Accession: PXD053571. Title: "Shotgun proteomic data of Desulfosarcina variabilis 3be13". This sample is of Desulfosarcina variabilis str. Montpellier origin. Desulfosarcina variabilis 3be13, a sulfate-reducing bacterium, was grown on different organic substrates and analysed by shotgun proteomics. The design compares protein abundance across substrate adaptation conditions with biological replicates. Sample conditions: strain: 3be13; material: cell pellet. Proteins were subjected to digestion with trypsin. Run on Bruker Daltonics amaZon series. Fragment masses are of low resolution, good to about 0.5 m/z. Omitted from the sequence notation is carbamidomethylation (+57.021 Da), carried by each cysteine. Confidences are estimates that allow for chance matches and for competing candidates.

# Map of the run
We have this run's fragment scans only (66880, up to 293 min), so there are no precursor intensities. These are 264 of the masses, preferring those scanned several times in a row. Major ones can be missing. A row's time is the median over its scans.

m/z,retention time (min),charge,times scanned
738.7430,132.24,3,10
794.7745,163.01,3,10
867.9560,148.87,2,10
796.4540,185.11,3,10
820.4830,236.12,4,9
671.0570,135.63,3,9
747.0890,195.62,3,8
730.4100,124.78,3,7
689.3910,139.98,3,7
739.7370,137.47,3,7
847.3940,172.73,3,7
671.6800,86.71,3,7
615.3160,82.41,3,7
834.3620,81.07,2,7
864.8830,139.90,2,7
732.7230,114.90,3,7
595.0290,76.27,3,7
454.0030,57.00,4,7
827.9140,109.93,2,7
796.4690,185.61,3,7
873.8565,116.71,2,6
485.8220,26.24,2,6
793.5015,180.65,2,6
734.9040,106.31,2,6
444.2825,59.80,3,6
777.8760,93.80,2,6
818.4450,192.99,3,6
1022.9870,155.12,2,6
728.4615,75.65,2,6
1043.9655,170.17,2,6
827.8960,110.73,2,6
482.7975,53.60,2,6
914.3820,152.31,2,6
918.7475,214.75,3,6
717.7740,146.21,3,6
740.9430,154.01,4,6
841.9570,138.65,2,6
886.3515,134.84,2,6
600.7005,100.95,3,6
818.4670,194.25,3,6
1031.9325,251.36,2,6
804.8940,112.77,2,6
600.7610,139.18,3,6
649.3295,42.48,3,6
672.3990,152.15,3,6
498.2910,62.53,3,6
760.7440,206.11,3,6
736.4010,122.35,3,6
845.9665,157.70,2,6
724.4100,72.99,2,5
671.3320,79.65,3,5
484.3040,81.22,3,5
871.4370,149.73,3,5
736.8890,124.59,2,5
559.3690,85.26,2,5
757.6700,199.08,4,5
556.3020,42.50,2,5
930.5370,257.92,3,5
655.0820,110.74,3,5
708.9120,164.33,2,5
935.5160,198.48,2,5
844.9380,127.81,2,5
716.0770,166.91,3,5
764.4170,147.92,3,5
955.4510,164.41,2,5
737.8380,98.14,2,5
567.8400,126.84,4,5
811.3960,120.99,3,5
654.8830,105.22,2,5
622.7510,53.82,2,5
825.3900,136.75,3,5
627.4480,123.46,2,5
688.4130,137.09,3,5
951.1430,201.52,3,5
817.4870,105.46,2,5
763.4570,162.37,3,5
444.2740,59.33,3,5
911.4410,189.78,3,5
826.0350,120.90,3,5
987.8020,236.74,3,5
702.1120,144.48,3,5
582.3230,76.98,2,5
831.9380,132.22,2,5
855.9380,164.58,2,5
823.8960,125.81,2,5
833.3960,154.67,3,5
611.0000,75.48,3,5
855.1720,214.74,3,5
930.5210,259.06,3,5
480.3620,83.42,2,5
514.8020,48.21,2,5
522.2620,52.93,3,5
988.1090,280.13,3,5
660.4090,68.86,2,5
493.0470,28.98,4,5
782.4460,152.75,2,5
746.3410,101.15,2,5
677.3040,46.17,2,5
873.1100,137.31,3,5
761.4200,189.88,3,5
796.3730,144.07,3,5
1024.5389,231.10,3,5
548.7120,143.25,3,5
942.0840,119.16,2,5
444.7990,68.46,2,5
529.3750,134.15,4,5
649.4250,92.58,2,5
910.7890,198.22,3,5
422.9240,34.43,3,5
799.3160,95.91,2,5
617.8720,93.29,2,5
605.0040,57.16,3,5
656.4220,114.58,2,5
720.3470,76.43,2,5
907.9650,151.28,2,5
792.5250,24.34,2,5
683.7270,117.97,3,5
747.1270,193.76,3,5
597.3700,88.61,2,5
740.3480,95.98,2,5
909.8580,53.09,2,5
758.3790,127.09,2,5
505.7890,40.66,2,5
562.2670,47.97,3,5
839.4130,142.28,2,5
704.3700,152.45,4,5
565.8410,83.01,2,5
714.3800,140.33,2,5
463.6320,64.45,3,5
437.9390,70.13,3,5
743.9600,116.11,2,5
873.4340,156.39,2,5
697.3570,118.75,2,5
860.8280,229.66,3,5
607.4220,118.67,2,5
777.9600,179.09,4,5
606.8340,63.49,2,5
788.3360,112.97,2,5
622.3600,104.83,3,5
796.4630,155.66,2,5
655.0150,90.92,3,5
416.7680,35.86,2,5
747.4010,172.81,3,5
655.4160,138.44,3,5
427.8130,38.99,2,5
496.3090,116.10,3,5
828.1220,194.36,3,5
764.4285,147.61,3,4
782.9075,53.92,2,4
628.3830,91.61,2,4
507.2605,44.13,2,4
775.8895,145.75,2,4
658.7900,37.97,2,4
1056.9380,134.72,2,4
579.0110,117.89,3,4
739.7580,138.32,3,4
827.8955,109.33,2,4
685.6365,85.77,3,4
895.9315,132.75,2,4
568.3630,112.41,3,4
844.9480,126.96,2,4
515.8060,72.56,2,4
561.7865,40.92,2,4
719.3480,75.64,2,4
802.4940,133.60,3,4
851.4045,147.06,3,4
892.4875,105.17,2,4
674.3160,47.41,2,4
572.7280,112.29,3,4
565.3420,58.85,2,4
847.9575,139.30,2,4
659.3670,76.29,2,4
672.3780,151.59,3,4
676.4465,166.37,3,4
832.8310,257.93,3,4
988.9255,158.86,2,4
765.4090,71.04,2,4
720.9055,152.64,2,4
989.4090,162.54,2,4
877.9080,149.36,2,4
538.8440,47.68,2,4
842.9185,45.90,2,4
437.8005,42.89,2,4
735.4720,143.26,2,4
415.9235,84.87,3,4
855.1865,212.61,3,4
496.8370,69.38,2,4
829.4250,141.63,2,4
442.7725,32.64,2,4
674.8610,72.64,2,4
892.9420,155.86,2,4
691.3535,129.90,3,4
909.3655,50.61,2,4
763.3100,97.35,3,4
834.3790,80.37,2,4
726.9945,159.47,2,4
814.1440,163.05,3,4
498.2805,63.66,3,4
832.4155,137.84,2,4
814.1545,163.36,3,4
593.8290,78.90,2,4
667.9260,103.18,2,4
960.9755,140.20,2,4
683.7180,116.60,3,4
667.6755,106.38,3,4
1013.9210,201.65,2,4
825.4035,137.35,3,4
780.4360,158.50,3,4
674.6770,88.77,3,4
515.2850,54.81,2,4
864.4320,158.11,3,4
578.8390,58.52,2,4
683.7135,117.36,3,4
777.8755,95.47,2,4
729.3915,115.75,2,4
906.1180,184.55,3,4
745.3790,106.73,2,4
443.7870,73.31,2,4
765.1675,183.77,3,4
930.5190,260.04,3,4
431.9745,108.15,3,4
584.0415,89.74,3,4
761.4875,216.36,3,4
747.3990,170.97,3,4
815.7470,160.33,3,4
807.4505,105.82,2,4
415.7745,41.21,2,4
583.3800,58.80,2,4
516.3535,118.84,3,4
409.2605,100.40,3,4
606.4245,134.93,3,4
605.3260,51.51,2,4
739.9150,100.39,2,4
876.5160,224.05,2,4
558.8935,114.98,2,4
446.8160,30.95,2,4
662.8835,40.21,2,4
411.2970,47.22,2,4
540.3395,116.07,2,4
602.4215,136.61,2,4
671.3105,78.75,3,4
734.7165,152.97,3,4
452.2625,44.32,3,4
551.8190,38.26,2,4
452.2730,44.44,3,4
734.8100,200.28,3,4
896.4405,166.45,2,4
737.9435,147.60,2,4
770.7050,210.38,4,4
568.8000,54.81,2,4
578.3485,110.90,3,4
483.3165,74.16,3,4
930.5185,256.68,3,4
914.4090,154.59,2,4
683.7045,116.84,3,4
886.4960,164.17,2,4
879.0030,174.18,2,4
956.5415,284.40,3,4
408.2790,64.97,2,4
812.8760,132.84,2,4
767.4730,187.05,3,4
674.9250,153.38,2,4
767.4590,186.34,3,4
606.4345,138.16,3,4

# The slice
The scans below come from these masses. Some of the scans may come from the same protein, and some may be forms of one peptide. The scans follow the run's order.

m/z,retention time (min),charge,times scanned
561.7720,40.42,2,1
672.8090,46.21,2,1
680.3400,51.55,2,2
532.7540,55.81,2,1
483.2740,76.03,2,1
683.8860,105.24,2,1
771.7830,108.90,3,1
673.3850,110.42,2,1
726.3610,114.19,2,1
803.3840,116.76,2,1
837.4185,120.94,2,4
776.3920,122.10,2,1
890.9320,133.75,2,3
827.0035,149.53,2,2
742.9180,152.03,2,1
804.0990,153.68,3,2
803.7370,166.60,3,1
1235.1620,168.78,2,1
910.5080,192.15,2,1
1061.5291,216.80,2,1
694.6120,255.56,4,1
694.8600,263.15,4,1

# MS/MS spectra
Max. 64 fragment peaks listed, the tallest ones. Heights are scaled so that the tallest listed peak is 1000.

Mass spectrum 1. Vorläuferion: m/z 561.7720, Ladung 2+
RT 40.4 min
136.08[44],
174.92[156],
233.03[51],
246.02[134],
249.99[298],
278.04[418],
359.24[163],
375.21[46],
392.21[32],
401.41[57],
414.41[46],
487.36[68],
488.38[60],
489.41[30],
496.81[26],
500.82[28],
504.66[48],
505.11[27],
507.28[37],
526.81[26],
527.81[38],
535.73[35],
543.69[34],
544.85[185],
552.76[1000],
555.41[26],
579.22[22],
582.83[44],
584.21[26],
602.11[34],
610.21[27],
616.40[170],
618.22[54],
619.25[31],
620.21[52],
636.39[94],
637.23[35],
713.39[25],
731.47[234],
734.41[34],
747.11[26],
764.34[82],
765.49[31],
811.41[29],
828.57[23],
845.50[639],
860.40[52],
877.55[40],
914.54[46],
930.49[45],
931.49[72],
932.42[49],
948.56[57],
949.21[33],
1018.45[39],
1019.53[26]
Ion assignments:
- Imm-Y, 136.08
- y1, 174.92
- y2, 246.02
- a2, 249.99
- b2, 278.04
- y3, 359.24
- b3-NH3, 375.21
- b3, 392.21
- y4, 487.36
- b4, 507.28
- precursor-H2O(2+), 552.76
- y5, 616.40
- b5-H2O, 618.22
- b5, 636.39
- b5 isotope, 637.23
- y6-H2O, 713.39
- y6, 731.47
- b6, 764.34
- b6 isotope, 765.49
- y7, 845.50
- b7-NH3, 860.40
- b7, 877.55
- b8-H2O, 930.49
- b8-NH3, 931.49
- b8-NH3 isotope, 932.42
- b8, 948.56
Leading candidate: NYNDEQLAR, secure
Protein: Formate--tetrahydrofolate ligase (fhs, A0A5K8A1M9, Desulfosarcina ovata)

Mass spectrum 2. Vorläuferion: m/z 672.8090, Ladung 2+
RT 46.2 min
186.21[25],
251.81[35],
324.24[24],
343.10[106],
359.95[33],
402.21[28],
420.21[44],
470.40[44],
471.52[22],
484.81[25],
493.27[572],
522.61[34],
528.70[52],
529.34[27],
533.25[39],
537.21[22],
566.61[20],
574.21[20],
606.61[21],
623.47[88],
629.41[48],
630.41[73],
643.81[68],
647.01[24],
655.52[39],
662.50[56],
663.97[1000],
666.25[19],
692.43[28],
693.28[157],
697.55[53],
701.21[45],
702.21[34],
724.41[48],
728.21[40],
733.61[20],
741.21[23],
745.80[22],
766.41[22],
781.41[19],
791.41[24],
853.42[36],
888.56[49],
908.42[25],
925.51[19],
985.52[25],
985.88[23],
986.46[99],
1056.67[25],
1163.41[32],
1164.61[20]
Ion assignments:
- y2-H2O, 186.21
- b3-NH3, 343.10
- b3, 359.95
- y4-H2O, 402.21
- y4, 420.21
- y9(2+), 493.27
- y5, 533.25
- b5-NH3, 537.21
- y6, 662.50
- precursor-H2O(2+), 663.97
- b6-NH3, 666.25
- y7, 791.41
- y8, 888.56
- b8-NH3, 908.42
- b8, 925.51
- y9, 985.52
- y10, 1056.67
Leading candidate: QCAPPEEIESGK, secure
Protein: Hydroxylamine reductase (hcp_1, A0A5K7YXN8, Desulfosarcina widdelii)

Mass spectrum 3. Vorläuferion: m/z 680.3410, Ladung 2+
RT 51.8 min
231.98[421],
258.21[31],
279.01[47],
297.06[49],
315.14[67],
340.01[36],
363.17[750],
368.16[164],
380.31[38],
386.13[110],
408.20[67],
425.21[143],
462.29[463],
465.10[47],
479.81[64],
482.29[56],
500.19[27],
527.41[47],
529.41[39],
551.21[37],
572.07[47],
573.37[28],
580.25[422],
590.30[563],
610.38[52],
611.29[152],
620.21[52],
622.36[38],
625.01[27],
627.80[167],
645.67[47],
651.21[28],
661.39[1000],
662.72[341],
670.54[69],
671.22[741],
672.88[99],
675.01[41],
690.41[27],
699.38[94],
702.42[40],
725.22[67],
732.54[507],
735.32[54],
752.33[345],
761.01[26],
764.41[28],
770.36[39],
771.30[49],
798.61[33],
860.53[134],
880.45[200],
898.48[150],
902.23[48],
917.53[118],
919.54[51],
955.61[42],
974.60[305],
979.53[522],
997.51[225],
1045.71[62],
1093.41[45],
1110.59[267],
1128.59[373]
Ion assignments:
- b3-H2O, 297.06
- b3, 315.14
- b4-H2O, 368.16
- b4, 386.13
- b5-H2O, 425.21
- b6-H2O, 482.29
- b6, 500.19
- y12(2+), 580.25
- b7-H2O, 610.38
- b7-NH3, 611.29
- y6, 661.39
- precursor-H2O(2+), 671.22
- b8, 699.38
- y7, 732.54
- y8, 860.53
- y9, 917.53
- a11, 955.61
- y10, 974.60
- y11, 1045.71
Leading candidate: EANAGGQAGQVMAR, secure
Protein: Aldehyde ferredoxin oxidoreductase (DSCO28_62910, A0A5K7ZZL1, Desulfosarcina ovata)

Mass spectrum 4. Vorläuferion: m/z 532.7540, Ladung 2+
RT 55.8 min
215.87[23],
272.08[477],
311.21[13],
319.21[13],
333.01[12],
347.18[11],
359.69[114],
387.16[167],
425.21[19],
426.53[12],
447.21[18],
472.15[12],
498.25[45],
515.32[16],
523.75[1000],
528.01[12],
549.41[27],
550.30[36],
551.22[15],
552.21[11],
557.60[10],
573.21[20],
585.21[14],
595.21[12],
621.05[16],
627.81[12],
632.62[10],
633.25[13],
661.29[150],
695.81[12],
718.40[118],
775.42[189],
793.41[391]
Ion assignments:
- b2, 215.87
- y2, 272.08
- y6(2+), 359.69
- y3, 387.16
- b5-NH3, 498.25
- precursor-H2O(2+), 523.75
- y4, 550.30
- y4 isotope, 551.22
- b6-NH3, 661.29
- y6, 718.40
- b7-H2O, 775.42
- b7, 793.41
Leading candidate: QSMPAYDPR, probable
Protein: Aldehyde ferredoxin oxidoreductase (DSCO28_35380, A0A5K7ZRY9, Desulfosarcina ovata)

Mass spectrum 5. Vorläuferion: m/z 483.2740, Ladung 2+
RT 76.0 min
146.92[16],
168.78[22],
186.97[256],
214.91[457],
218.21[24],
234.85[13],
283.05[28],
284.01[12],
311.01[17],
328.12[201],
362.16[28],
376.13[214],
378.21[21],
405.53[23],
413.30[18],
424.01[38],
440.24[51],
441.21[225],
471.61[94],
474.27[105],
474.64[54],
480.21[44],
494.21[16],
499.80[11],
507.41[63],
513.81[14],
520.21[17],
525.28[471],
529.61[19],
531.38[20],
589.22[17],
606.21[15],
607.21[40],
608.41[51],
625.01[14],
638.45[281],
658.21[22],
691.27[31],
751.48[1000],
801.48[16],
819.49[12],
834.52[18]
Ion assignments:
- a2, 186.97
- b2, 214.91
- y2, 218.21
- b3, 328.12
- y4, 362.16
- y7(2+), 376.13
- b4, 441.21
- precursor-H2O(2+), 474.27
- y5-H2O, 507.41
- y5, 525.28
- y6, 638.45
- b6, 691.27
- y7, 751.48
Leading candidate: DVLIYSGAK, secure
Protein: Formate--tetrahydrofolate ligase (fhs, A0A5K8A1M9, Desulfosarcina ovata)

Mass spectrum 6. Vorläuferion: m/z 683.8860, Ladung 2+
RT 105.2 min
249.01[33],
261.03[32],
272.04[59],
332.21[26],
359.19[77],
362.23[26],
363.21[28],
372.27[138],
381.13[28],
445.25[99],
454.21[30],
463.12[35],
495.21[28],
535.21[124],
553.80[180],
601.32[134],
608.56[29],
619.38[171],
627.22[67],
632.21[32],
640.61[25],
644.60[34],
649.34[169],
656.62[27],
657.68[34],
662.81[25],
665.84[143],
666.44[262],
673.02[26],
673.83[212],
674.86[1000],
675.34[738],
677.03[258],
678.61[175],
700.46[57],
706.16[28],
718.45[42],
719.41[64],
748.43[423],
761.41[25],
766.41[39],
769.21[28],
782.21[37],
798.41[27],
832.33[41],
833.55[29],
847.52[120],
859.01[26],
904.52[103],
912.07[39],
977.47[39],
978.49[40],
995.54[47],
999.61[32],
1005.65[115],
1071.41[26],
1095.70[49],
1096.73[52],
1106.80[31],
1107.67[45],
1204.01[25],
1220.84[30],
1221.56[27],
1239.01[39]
Ion assignments:
- b3, 362.23
- y4, 372.27
- b4-H2O, 445.25
- y5, 535.21
- y11(2+), 553.80
- b6-H2O, 601.32
- b6, 619.38
- y6, 649.34
- precursor-H2O(2+), 674.86
- b7-H2O, 700.46
- b7, 718.45
- y7, 748.43
- y8, 847.52
- y9, 904.52
- b9-H2O, 977.47
- b9-NH3, 978.49
- b9, 995.54
- y10, 1005.65
Leading candidate: LFTTGVVNYPGAK, secure
Protein: Hydroxylamine reductase (hcp_1, A0A5K7YXN8, Desulfosarcina widdelii)

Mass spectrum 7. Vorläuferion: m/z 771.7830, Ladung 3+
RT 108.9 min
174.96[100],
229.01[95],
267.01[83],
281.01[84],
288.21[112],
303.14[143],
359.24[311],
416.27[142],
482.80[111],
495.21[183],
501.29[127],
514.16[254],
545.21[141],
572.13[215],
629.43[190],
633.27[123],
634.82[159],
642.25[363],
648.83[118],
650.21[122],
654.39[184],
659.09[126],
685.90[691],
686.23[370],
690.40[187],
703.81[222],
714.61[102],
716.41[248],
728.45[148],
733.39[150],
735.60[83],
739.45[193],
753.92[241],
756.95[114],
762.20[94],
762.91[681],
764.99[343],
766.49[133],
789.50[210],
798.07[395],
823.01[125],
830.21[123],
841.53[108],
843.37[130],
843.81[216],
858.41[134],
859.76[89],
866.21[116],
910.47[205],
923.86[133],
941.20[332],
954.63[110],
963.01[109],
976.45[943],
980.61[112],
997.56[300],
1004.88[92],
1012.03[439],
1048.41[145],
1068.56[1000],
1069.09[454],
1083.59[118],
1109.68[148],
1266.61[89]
Ion assignments:
- y1, 174.96
- y2, 288.21
- b12(2+), 642.25
- b13(2+), 685.90
- b16(2+), 843.81
- y18(2+), 963.01
- b10 or y20(2+), 1083.59
Leading candidate: M[+15.9949]LKIALPN[+0.9840]KGSLSEDAVQLIR, outside chance / M[+15.9949]LKIALPNKGSLSEDAVQLIR as its M+1 isotope, outside chance / M[+15.9949]LKIAIPNKGSLSEDAVQLIR as its M+1 isotope, outside chance / M[+15.9949]LKIALPNKGSLSEDAVQ[+0.9840]LIR, outside chance
Protein: ATP phosphoribosyltransferase (hisG_2, A0A5K7ZZ27, Desulfosarcina ovata), if the peptide is right

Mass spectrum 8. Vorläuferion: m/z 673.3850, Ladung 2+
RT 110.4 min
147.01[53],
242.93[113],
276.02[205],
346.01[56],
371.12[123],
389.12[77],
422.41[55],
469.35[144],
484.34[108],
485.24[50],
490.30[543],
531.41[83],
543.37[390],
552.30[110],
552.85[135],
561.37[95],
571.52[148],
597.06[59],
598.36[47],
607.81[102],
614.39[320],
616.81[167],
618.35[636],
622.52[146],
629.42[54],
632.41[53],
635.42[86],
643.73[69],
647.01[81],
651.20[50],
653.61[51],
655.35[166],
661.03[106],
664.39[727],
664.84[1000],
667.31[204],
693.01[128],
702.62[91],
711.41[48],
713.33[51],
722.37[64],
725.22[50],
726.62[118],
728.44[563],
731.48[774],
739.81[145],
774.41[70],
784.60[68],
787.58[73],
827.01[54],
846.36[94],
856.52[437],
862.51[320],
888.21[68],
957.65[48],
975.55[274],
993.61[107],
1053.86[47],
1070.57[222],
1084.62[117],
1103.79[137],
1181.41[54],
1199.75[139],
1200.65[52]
Ion assignments:
- y1, 147.01
- b3, 371.12
- y3, 389.12
- b4, 484.34
- y4, 490.30
- y9-H2O(2+), 543.37
- y9(2+), 552.30
- b5-NH3, 598.36
- y10-H2O(2+), 607.81
- y10(2+), 616.81
- y5, 618.35
- precursor-H2O(2+), 664.84
- b6-NH3, 711.41
- b6, 728.44
- y6, 731.48
- b7, 856.52
- y7, 862.51
- y8, 975.55
- b9, 1070.57
- y9, 1103.79
- b10, 1199.75
- b10 isotope, 1200.65
Leading candidate: IEQLMLQTIEK, secure
Protein: Uncharacterized protein (DSCW_20830, A0A5K7YZ41, Desulfosarcina widdelii)

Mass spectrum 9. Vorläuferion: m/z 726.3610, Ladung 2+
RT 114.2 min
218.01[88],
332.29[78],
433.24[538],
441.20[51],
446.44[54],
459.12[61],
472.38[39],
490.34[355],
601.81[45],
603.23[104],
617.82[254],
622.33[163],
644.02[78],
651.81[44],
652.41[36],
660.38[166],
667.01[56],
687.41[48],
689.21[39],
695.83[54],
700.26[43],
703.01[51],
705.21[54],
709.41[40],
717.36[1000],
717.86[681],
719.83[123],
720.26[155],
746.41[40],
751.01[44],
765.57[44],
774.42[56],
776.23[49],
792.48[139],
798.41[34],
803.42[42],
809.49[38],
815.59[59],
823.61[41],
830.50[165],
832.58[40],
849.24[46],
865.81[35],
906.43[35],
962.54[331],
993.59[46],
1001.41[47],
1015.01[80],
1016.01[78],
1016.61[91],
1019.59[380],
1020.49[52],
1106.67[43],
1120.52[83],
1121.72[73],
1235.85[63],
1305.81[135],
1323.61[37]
Ion assignments:
- y2, 218.01
- y3, 332.29
- y4, 433.24
- b4-H2O, 441.20
- b4, 459.12
- y5-H2O, 472.38
- y5, 490.34
- y6, 603.23
- b5, 622.33
- y7, 660.38
- b7-H2O, 774.42
- b7, 792.48
- y9, 830.50
- b9, 962.54
- y10, 993.59
- b10-H2O, 1001.41
- b10, 1019.59
- b10 isotope, 1020.49
- y11, 1106.67
- b11, 1120.52
- y12, 1235.85
- b13, 1305.81
Leading candidate: DTELYLGGLGTNAK, secure
Protein: Aldehyde ferredoxin oxidoreductase (DSCO28_20210, A0A5K7ZM76, Desulfosarcina ovata)

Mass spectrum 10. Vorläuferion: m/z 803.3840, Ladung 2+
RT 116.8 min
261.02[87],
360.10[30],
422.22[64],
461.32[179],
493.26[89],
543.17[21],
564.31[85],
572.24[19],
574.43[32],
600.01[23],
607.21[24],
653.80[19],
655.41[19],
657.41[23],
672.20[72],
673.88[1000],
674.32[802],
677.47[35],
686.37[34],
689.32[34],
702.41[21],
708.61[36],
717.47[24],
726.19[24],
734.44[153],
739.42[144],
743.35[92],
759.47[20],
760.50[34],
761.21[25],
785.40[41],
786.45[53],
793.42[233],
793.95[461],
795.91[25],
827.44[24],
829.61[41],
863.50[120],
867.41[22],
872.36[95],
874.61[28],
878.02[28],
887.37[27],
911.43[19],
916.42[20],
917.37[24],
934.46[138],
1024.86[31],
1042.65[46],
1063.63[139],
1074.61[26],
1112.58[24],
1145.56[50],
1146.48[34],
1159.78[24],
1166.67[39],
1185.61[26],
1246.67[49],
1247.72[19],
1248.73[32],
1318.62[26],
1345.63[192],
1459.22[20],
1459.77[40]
Ion assignments:
- y2, 261.02
- y4, 461.32
- b5, 543.17
- y5, 574.43
- b6, 672.20
- y11(2+), 673.88
- y6-NH3, 717.47
- y6, 734.44
- y12(2+), 739.42
- b7, 743.35
- precursor-H2O(2+), 793.95
- y7, 863.50
- b8, 872.36
- y8-H2O, 916.42
- y8, 934.46
- y9, 1063.63
- b10, 1145.56
- b10 isotope, 1146.48
- b11, 1246.67
- b11 isotope, 1247.72
- b12, 1345.63
Leading candidate: AGMPWEAECITVNK, secure
Protein: Acetyl-CoA acetyltransferase (DSCW_49490, A0A5K7Z6A0, Desulfosarcina widdelii)

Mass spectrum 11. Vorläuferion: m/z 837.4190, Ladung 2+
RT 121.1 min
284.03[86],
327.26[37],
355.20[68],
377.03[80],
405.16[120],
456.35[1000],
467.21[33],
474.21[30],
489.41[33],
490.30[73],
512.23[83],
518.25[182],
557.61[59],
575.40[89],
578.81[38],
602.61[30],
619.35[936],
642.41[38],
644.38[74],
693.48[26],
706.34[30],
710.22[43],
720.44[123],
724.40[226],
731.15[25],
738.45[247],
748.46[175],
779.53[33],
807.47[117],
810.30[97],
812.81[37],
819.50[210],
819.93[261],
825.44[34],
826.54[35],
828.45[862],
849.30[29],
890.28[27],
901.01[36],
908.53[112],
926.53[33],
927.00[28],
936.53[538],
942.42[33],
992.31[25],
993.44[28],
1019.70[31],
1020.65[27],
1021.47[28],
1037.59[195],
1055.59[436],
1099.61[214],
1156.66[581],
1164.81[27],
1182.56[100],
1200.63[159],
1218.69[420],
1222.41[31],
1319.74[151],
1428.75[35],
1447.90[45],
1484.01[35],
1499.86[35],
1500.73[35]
Ion assignments:
- a4, 327.26
- b4, 355.20
- y4, 456.35
- a5, 490.30
- b5, 518.25
- b6, 575.40
- y10(2+), 578.81
- y5, 619.35
- b7-H2O, 720.44
- y13(2+), 724.40
- b7, 738.45
- y6, 748.46
- b8-H2O, 807.47
- b8, 825.44
- precursor-H2O(2+), 828.45
- b9-H2O, 908.53
- b9, 926.53
- y8, 936.53
- b10-H2O, 1037.59
- b10, 1055.59
- y9, 1099.61
- y10, 1156.66
- b11-H2O, 1200.63
- b11, 1218.69
- y11, 1319.74
- b13, 1428.75
- y13, 1447.90
- b14, 1499.86
- b14 isotope, 1500.73
Leading candidate: ILGAYGYSTEYPIAR, secure
Protein: Acyl-CoA dehydrogenase (acdB_3, A0A5K8A1H6, Desulfosarcina ovata)

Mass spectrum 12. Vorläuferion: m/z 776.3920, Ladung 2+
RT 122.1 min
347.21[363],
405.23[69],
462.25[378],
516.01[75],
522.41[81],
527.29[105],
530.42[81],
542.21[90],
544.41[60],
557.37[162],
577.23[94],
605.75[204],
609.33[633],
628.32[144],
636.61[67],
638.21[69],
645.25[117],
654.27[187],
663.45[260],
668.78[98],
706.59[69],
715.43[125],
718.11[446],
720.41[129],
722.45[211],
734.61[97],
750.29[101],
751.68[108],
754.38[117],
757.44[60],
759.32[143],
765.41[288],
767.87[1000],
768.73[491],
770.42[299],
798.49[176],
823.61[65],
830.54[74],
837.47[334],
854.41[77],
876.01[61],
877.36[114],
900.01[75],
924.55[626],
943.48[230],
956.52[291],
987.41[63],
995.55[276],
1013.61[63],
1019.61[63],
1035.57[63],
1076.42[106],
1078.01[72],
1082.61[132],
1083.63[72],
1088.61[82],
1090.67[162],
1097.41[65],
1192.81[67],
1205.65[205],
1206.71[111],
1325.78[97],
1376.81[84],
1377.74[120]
Ion assignments:
- y3, 347.21
- y4, 462.25
- b5, 557.37
- y11(2+), 605.75
- y5, 609.33
- b6, 628.32
- y12(2+), 663.45
- b7, 715.43
- y6, 722.45
- precursor-H2O(2+), 767.87
- b8, 830.54
- y7, 837.47
- y8, 924.55
- b9, 943.48
- y9, 995.55
- y10, 1082.61
- y10 isotope, 1083.63
- b10, 1090.67
- b11, 1205.65
- b11 isotope, 1206.71
- y12, 1325.78
- b13, 1377.74
Leading candidate: LLDQSASDIFDTAR, secure
Protein: Small ribosomal subunit protein uS10 (rpsJ, A0A5K7Z8V8, Desulfosarcina widdelii)

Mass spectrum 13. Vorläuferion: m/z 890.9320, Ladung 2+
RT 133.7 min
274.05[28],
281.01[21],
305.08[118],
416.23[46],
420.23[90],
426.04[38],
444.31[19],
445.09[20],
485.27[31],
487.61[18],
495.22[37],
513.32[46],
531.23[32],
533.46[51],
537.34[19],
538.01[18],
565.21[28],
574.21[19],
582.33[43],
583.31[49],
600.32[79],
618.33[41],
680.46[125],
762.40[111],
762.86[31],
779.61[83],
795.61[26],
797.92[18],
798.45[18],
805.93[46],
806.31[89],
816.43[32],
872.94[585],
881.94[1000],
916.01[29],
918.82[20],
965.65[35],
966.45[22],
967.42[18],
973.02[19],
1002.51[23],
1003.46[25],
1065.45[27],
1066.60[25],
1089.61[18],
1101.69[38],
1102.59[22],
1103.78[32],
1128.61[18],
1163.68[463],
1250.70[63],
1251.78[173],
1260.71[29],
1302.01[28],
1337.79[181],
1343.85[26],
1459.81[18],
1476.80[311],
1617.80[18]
Ion assignments:
- y3, 305.08
- a4, 416.23
- y4, 420.23
- b4, 444.31
- b5-H2O, 513.32
- b5, 531.23
- y5, 533.46
- y11(2+), 582.33
- b6-H2O, 600.32
- b6, 618.33
- y6, 680.46
- y7-NH3 or y14(2+), 762.40
- y7, 779.61
- b8-H2O, 798.45
- y15(2+), 806.31
- b8, 816.43
- precursor-H2O(2+), 881.94
- y9, 965.65
- y9 isotope, 966.45
- b10, 1002.51
- b11, 1101.69
- b11 isotope, 1102.59
- y11, 1163.68
- y12, 1250.70
- y13, 1337.79
- b13-H2O, 1343.85
- b14, 1476.80
Leading candidate: LGSWSSPTGEVFLDGTK, secure
Protein: Acyl-CoA dehydrogenase (acdB_3, A0A5K8A1H6, Desulfosarcina ovata)

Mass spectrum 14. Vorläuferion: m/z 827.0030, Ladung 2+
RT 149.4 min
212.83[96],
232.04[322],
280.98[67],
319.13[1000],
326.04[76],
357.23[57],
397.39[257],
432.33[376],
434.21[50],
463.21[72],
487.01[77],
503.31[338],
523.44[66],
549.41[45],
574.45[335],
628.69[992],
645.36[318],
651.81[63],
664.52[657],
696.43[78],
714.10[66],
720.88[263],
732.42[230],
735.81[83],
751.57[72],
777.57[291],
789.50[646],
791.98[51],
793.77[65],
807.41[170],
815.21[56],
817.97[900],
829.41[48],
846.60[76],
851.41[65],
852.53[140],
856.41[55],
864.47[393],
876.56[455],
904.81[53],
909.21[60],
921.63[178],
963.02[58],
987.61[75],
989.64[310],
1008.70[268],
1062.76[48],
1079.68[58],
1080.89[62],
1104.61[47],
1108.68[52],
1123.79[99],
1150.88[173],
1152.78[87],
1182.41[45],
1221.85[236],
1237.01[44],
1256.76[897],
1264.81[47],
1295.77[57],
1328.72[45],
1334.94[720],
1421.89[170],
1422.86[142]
Ion assignments:
- y2, 232.04
- y3, 319.13
- b4, 397.39
- y4, 432.33
- y5, 503.31
- a6, 523.44
- y6, 574.45
- y7, 645.36
- b7, 664.52
- y16(2+), 720.88
- y8, 732.42
- b8, 777.57
- y9, 789.50
- precursor-H2O(2+), 817.97
- b9-H2O, 846.60
- y10, 876.56
- b10, 921.63
- y11, 989.64
- b11, 1008.70
- b12, 1079.68
- b13, 1150.88
- b14, 1221.85
- y14, 1256.76
- b15, 1334.94
- b16, 1421.89
Leading candidate: LVIAPGLLSGSAAAISGR, secure
Protein: Aldehyde ferredoxin oxidoreductase (DSCO28_35380, A0A5K7ZRY9, Desulfosarcina ovata)

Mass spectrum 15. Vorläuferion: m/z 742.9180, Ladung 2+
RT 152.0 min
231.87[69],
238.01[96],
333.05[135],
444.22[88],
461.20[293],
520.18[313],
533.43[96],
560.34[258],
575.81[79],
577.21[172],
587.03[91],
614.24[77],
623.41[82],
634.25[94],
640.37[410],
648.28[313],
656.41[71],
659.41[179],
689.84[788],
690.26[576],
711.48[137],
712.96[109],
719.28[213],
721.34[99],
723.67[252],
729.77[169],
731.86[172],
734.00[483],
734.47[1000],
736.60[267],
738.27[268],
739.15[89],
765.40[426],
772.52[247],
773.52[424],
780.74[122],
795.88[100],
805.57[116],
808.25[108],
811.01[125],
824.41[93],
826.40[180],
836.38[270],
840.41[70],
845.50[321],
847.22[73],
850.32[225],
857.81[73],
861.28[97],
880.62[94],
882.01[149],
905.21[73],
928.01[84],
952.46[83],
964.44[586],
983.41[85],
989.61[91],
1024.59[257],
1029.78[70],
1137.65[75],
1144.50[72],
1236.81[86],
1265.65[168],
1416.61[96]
Ion assignments:
- y4-NH3, 444.22
- y4, 461.20
- y5, 560.34
- b7, 640.37
- y6, 659.41
- b8, 711.48
- precursor-H2O(2+), 734.00
- b9, 826.40
- y8, 845.50
- b11, 1024.59
- y10, 1029.78
- y11, 1144.50
Leading candidate: LGVADAIADVVQTGR, secure
Protein: ATP phosphoribosyltransferase (hisG_2, A0A5K7ZZ27, Desulfosarcina ovata)

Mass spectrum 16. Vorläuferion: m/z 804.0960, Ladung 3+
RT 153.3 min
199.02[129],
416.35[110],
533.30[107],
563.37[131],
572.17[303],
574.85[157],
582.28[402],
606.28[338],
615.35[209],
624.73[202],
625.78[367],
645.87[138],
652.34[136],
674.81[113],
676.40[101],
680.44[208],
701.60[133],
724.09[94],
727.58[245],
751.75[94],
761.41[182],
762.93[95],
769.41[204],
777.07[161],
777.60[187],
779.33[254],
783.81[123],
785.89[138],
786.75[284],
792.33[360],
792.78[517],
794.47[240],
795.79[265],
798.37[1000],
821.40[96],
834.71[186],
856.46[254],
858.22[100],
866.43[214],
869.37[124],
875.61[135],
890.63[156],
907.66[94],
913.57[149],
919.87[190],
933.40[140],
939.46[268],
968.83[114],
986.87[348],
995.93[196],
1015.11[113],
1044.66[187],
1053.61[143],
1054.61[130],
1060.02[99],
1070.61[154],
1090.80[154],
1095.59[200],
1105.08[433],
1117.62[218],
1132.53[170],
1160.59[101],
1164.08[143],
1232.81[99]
Against scan 13, the neutral mass is about 629.42 Da heavier. Shared peaks include that scan's y5, y6, y7 and y11(2+). Moved by the same mass: that scan's b5 to 1160.59 (b11 here).
Ion assignments:
- y5, 533.30
- b11-H2O(2+) or b11-NH3(2+), 572.17
- y11(2+), 582.28
- b12-H2O(2+), 615.35
- b12(2+), 624.73
- y12(2+), 625.78
- y6, 680.44
- b15(2+), 751.75
- y7-H2O, 761.41
- y7, 779.33
- precursor-H2O(3+), 798.37
- y16(2+), 834.71
- b17(2+), 866.43
- b18(2+), 939.46
- b19(2+), 995.93
- b20-H2O(2+), 1044.66
- b20(2+), 1053.61
- b22(2+), 1132.53
- b11, 1160.59
Leading candidate: TTALDKLGSWSSPTGEVFLDGTK, secure
Protein: Acyl-CoA dehydrogenase (acdB_3, A0A5K8A1H6, Desulfosarcina ovata)

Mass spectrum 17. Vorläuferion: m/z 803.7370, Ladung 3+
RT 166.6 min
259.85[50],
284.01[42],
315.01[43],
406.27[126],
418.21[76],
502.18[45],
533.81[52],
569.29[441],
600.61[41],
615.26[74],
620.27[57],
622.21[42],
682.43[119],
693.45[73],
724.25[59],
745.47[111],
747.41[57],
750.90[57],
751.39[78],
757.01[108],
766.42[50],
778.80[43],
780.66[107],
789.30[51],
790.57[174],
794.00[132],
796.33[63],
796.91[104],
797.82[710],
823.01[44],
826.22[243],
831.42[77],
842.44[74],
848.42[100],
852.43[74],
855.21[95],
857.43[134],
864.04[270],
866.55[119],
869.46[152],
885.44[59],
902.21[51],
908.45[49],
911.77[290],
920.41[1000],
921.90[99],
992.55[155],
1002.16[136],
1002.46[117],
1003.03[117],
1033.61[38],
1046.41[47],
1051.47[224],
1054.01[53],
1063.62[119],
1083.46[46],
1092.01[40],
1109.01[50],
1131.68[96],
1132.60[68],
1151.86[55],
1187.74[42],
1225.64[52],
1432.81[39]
Ion assignments:
- y3, 406.27
- b5, 502.18
- y4, 569.29
- y5, 682.43
- b13(2+), 693.45
- b14(2+), 750.90
- precursor-H2O(3+), 797.82
- b16-H2O(2+), 855.21
- b8, 857.43
- b16(2+), 864.04
- y7, 908.45
- b17-H2O(2+), 911.77
- b17(2+), 920.41
- b18(2+), 1002.16
- b19(2+), 1051.47
- b20(2+), 1131.68
- y12-H2O, 1432.81
Leading candidate: GVCGKPEETADLQDLLIYVCK as its M+1 isotope, secure
Protein: Hydroxylamine reductase (hcp_1, A0A5K7YXN8, Desulfosarcina widdelii)

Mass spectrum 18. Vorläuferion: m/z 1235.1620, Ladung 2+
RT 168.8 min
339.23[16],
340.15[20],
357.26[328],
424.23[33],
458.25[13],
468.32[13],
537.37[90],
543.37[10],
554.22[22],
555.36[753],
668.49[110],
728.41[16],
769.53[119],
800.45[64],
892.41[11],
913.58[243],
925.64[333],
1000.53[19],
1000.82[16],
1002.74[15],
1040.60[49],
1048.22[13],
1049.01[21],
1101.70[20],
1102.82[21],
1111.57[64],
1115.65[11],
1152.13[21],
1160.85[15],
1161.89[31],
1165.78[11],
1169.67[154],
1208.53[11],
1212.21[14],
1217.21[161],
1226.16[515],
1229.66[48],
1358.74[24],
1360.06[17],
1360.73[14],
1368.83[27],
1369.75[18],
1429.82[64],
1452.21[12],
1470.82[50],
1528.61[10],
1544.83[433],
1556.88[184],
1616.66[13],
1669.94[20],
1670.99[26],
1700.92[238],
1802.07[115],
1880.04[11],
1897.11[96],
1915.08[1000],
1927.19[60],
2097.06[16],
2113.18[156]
Ion assignments:
- y3, 357.26
- y5-H2O, 537.37
- b5, 543.37
- y5, 555.36
- y6, 668.49
- y7, 769.53
- b8, 800.45
- b9, 913.58
- y9, 925.64
- y10, 1040.60
- b11, 1101.70
- y11, 1111.57
- b23(2+), 1169.67
- precursor-H2O(2+), 1226.16
- b12, 1229.66
- b13, 1358.74
- y13, 1368.83
- y13 isotope, 1369.75
- b14, 1429.82
- b15, 1544.83
- y15, 1556.88
- b17, 1700.92
- b18, 1802.07
- b19-H2O, 1897.11
- b19, 1915.08
- y19, 1927.19
- b21, 2113.18
Leading candidate: GKDLESGLLSTQEADGVTIPTPQL, secure
Protein: AprB (aprB, A6YCU6, Desulfosarcina variabilis)

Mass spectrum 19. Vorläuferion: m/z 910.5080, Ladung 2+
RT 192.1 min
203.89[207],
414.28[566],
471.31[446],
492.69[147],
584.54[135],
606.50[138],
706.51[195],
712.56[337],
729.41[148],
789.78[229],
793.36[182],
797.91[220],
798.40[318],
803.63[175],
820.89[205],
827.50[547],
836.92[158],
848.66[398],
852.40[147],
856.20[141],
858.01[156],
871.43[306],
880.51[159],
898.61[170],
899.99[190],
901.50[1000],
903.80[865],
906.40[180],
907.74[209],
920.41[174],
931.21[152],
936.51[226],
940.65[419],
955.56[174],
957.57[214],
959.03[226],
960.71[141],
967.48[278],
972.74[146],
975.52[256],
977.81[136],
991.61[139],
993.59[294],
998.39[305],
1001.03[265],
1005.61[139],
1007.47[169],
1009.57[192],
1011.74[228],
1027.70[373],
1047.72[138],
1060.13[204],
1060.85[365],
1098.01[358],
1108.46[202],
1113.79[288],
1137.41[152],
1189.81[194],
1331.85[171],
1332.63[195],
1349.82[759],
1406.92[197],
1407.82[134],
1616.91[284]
Ion assignments:
- y4, 414.28
- y5, 471.31
- y6 or y12-H2O(2+), 584.54
- b7, 706.51
- y7, 712.56
- b8, 793.36
- y8, 827.50
- y17(2+), 836.92
- b9, 880.51
- precursor-H2O(2+), 901.50
- y9, 940.65
- b10-H2O, 975.52
- b10, 993.59
- y10-H2O, 1009.57
- y10, 1027.70
- y13 or b13-NH3, 1332.63
- b13, 1349.82
- b14, 1406.92
- b14 isotope, 1407.82
- b16, 1616.91
Leading candidate: FGLVAFASSLDQIGPLGK, secure
Protein: Glutamyl-tRNA(Gln) amidotransferase subunit A (gatA, A0A5K7ZJK1, Desulfosarcina widdelii)

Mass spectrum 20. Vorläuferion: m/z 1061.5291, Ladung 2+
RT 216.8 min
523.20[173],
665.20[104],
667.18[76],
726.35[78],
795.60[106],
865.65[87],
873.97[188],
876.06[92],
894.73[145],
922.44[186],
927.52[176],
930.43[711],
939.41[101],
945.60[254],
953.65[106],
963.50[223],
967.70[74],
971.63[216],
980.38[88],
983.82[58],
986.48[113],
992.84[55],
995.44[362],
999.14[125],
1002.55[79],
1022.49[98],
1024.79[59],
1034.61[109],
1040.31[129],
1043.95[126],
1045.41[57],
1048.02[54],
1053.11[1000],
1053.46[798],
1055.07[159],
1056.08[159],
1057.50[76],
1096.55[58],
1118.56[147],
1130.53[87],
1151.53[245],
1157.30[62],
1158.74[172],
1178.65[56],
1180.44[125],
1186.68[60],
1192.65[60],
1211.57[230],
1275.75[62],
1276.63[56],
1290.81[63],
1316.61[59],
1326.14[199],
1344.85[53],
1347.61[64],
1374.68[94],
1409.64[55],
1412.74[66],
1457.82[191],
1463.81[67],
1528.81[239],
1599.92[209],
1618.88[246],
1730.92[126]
Ion assignments:
- y5, 523.20
- y7, 665.20
- y17(2+), 873.97
- y18(2+), 930.43
- b9-H2O, 953.65
- b9, 971.63
- b19(2+), 995.44
- y10, 1022.49
- precursor-NH3(2+), 1053.46
- y11, 1151.53
- b12, 1344.85
- b13, 1457.82
- b14, 1528.81
- b15, 1599.92
- y16, 1618.88
- b16, 1730.92
Leading candidate: FDIKPIGTVEEDIAAMMAGN, secure
Protein: Hydroxylamine reductase (hcp_1, A0A5K7YXN8, Desulfosarcina widdelii)

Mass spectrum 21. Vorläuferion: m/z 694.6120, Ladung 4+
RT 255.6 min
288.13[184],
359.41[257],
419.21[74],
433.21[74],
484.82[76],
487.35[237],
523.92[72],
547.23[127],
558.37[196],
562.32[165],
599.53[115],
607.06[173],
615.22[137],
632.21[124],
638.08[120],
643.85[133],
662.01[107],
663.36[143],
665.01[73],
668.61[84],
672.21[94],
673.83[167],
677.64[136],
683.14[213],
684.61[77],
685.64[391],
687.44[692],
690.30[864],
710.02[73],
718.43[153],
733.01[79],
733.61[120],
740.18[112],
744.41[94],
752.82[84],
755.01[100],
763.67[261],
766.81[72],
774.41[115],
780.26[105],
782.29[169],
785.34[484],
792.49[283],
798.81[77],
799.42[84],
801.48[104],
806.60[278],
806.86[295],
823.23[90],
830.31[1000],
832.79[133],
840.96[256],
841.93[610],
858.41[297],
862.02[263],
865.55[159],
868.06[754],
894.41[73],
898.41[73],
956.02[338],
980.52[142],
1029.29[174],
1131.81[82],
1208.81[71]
Ion assignments:
- y2, 288.13
- y3, 359.41
- y7(2+), 433.21
- y4, 487.35
- y5, 558.37
- b15(3+), 599.53
- precursor-H2O(4+), 690.30
- y6, 718.43
- b13(2+), 785.34
- b20(3+), 806.60
- b21(3+), 830.31
- b14(2+), 841.93
- y7, 865.55
- b22(3+), 868.06
- b15(2+), 898.41
- b16(2+), 956.02
- y8, 980.52
Leading candidate: RLDIDPTRVEMGWIIDFCAQALR, secure
Protein: Formate--tetrahydrofolate ligase (fhs, A0A5K8A1M9, Desulfosarcina ovata)

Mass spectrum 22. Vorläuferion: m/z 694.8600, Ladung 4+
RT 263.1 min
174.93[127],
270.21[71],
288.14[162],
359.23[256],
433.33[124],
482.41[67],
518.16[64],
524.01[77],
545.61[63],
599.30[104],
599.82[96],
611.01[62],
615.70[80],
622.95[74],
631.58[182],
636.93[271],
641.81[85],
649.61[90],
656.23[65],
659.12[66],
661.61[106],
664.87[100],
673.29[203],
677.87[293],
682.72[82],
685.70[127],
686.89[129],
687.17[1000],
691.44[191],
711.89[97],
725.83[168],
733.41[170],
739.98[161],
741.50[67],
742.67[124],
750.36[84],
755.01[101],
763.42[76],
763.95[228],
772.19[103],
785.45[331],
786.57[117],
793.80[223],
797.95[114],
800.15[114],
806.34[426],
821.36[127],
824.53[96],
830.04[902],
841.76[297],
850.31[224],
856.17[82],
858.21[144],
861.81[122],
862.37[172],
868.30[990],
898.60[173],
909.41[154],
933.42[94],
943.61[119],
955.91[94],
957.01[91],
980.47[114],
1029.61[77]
Ion assignments:
- y1, 174.93
- y2, 288.14
- y3, 359.23
- y7(2+), 433.33
- b13(3+), 524.01
- b17(3+), 687.17
- y12(2+), 725.83
- b19(3+), 763.95
- b13(2+), 785.45
- y20(3+), 797.95
- b20(3+), 806.34
- b21(3+), 830.04
- b15(2+), 898.60
- b16(2+), 955.91
- y8, 980.47
- b17(2+), 1029.61
Leading candidate: RLDIDPTRVEMGWIIDFCAQALR as its M+1 isotope, probable
Protein: Formate--tetrahydrofolate ligase (fhs, A0A5K8A1M9, Desulfosarcina ovata)

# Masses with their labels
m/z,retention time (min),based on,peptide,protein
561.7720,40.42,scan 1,NYNDEQLAR,fhs
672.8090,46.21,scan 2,QCAPPEEIESGK,Hydroxylamine reductase (A0A5K7YXN8)
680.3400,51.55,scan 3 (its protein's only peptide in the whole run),EANAGGQAGQVMAR,Aldehyde ferredoxin oxidoreductase (A0A5K7ZZL1) (rests on one peptide)
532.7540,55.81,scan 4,QSMPAYDPR,Aldehyde ferredoxin oxidoreductase (A0A5K7ZRY9)
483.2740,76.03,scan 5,DVLIYSGAK,fhs
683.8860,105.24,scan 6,LFTTGVVNYPGAK,Hydroxylamine reductase (A0A5K7YXN8)
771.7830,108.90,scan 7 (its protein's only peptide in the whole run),M[+15.9949]LKIALPN[+0.9840]KGSLSEDAVQLIR (only a guess),"ATP phosphoribosyltransferase (A0A5K7ZZ27), if the peptide is right (rests on one peptide)"
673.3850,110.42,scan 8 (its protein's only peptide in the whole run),IEQLMLQTIEK,Uncharacterized protein (A0A5K7YZ41) (rests on one peptide)
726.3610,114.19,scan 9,DTELYLGGLGTNAK,Aldehyde ferredoxin oxidoreductase (A0A5K7ZM76)
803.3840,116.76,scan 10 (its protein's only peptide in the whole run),AGMPWEAECITVNK,Acetyl-CoA acetyltransferase (A0A5K7Z6A0) (rests on one peptide)
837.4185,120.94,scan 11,ILGAYGYSTEYPIAR,Acyl-CoA dehydrogenase (A0A5K8A1H6)
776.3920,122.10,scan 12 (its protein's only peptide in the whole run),LLDQSASDIFDTAR,rpsJ (rests on one peptide)
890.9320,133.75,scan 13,LGSWSSPTGEVFLDGTK,Acyl-CoA dehydrogenase (A0A5K8A1H6)
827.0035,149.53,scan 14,LVIAPGLLSGSAAAISGR,Aldehyde ferredoxin oxidoreductase (A0A5K7ZRY9)
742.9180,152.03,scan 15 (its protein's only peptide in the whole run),LGVADAIADVVQTGR,ATP phosphoribosyltransferase (A0A5K7ZZ27) (rests on one peptide)
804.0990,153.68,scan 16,TTALDKLGSWSSPTGEVFLDGTK,Acyl-CoA dehydrogenase (A0A5K8A1H6)
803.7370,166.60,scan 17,GVCGKPEETADLQDLLIYVCK as its M+1 isotope,Hydroxylamine reductase (A0A5K7YXN8)
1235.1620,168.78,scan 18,GKDLESGLLSTQEADGVTIPTPQL,aprB
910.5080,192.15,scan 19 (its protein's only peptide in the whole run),FGLVAFASSLDQIGPLGK,gatA (rests on one peptide)
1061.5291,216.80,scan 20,FDIKPIGTVEEDIAAMMAGN,Hydroxylamine reductase (A0A5K7YXN8)
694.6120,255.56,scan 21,RLDIDPTRVEMGWIIDFCAQALR,fhs
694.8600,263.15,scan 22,RLDIDPTRVEMGWIIDFCAQALR as its M+1 isotope,fhs

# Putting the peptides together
- Scans 1, 5, 21 and 22: 3 peptides of Formate--tetrahydrofolate ligase (fhs, A0A5K8A1M9, Desulfosarcina ovata). These scans cover residues 161-169, 175-197 and 542-550 of its 587 residues.
- Scans 2, 6, 17 and 20: 4 peptides of Hydroxylamine reductase (hcp_1, A0A5K7YXN8, Desulfosarcina widdelii). These scans cover residues 19-39, 321-333, 355-366 and 529-548 of its 548 residues.
- Scans 4 and 14: 2 peptides of Aldehyde ferredoxin oxidoreductase (DSCO28_35380, A0A5K7ZRY9, Desulfosarcina ovata). These scans cover residues 55-72 and 419-427 of its 580 residues.
- Scans 11, 13 and 16: 3 peptides of Acyl-CoA dehydrogenase (acdB_3, A0A5K8A1H6, Desulfosarcina ovata). These scans cover residues 197-219 and 339-353 of its 387 residues.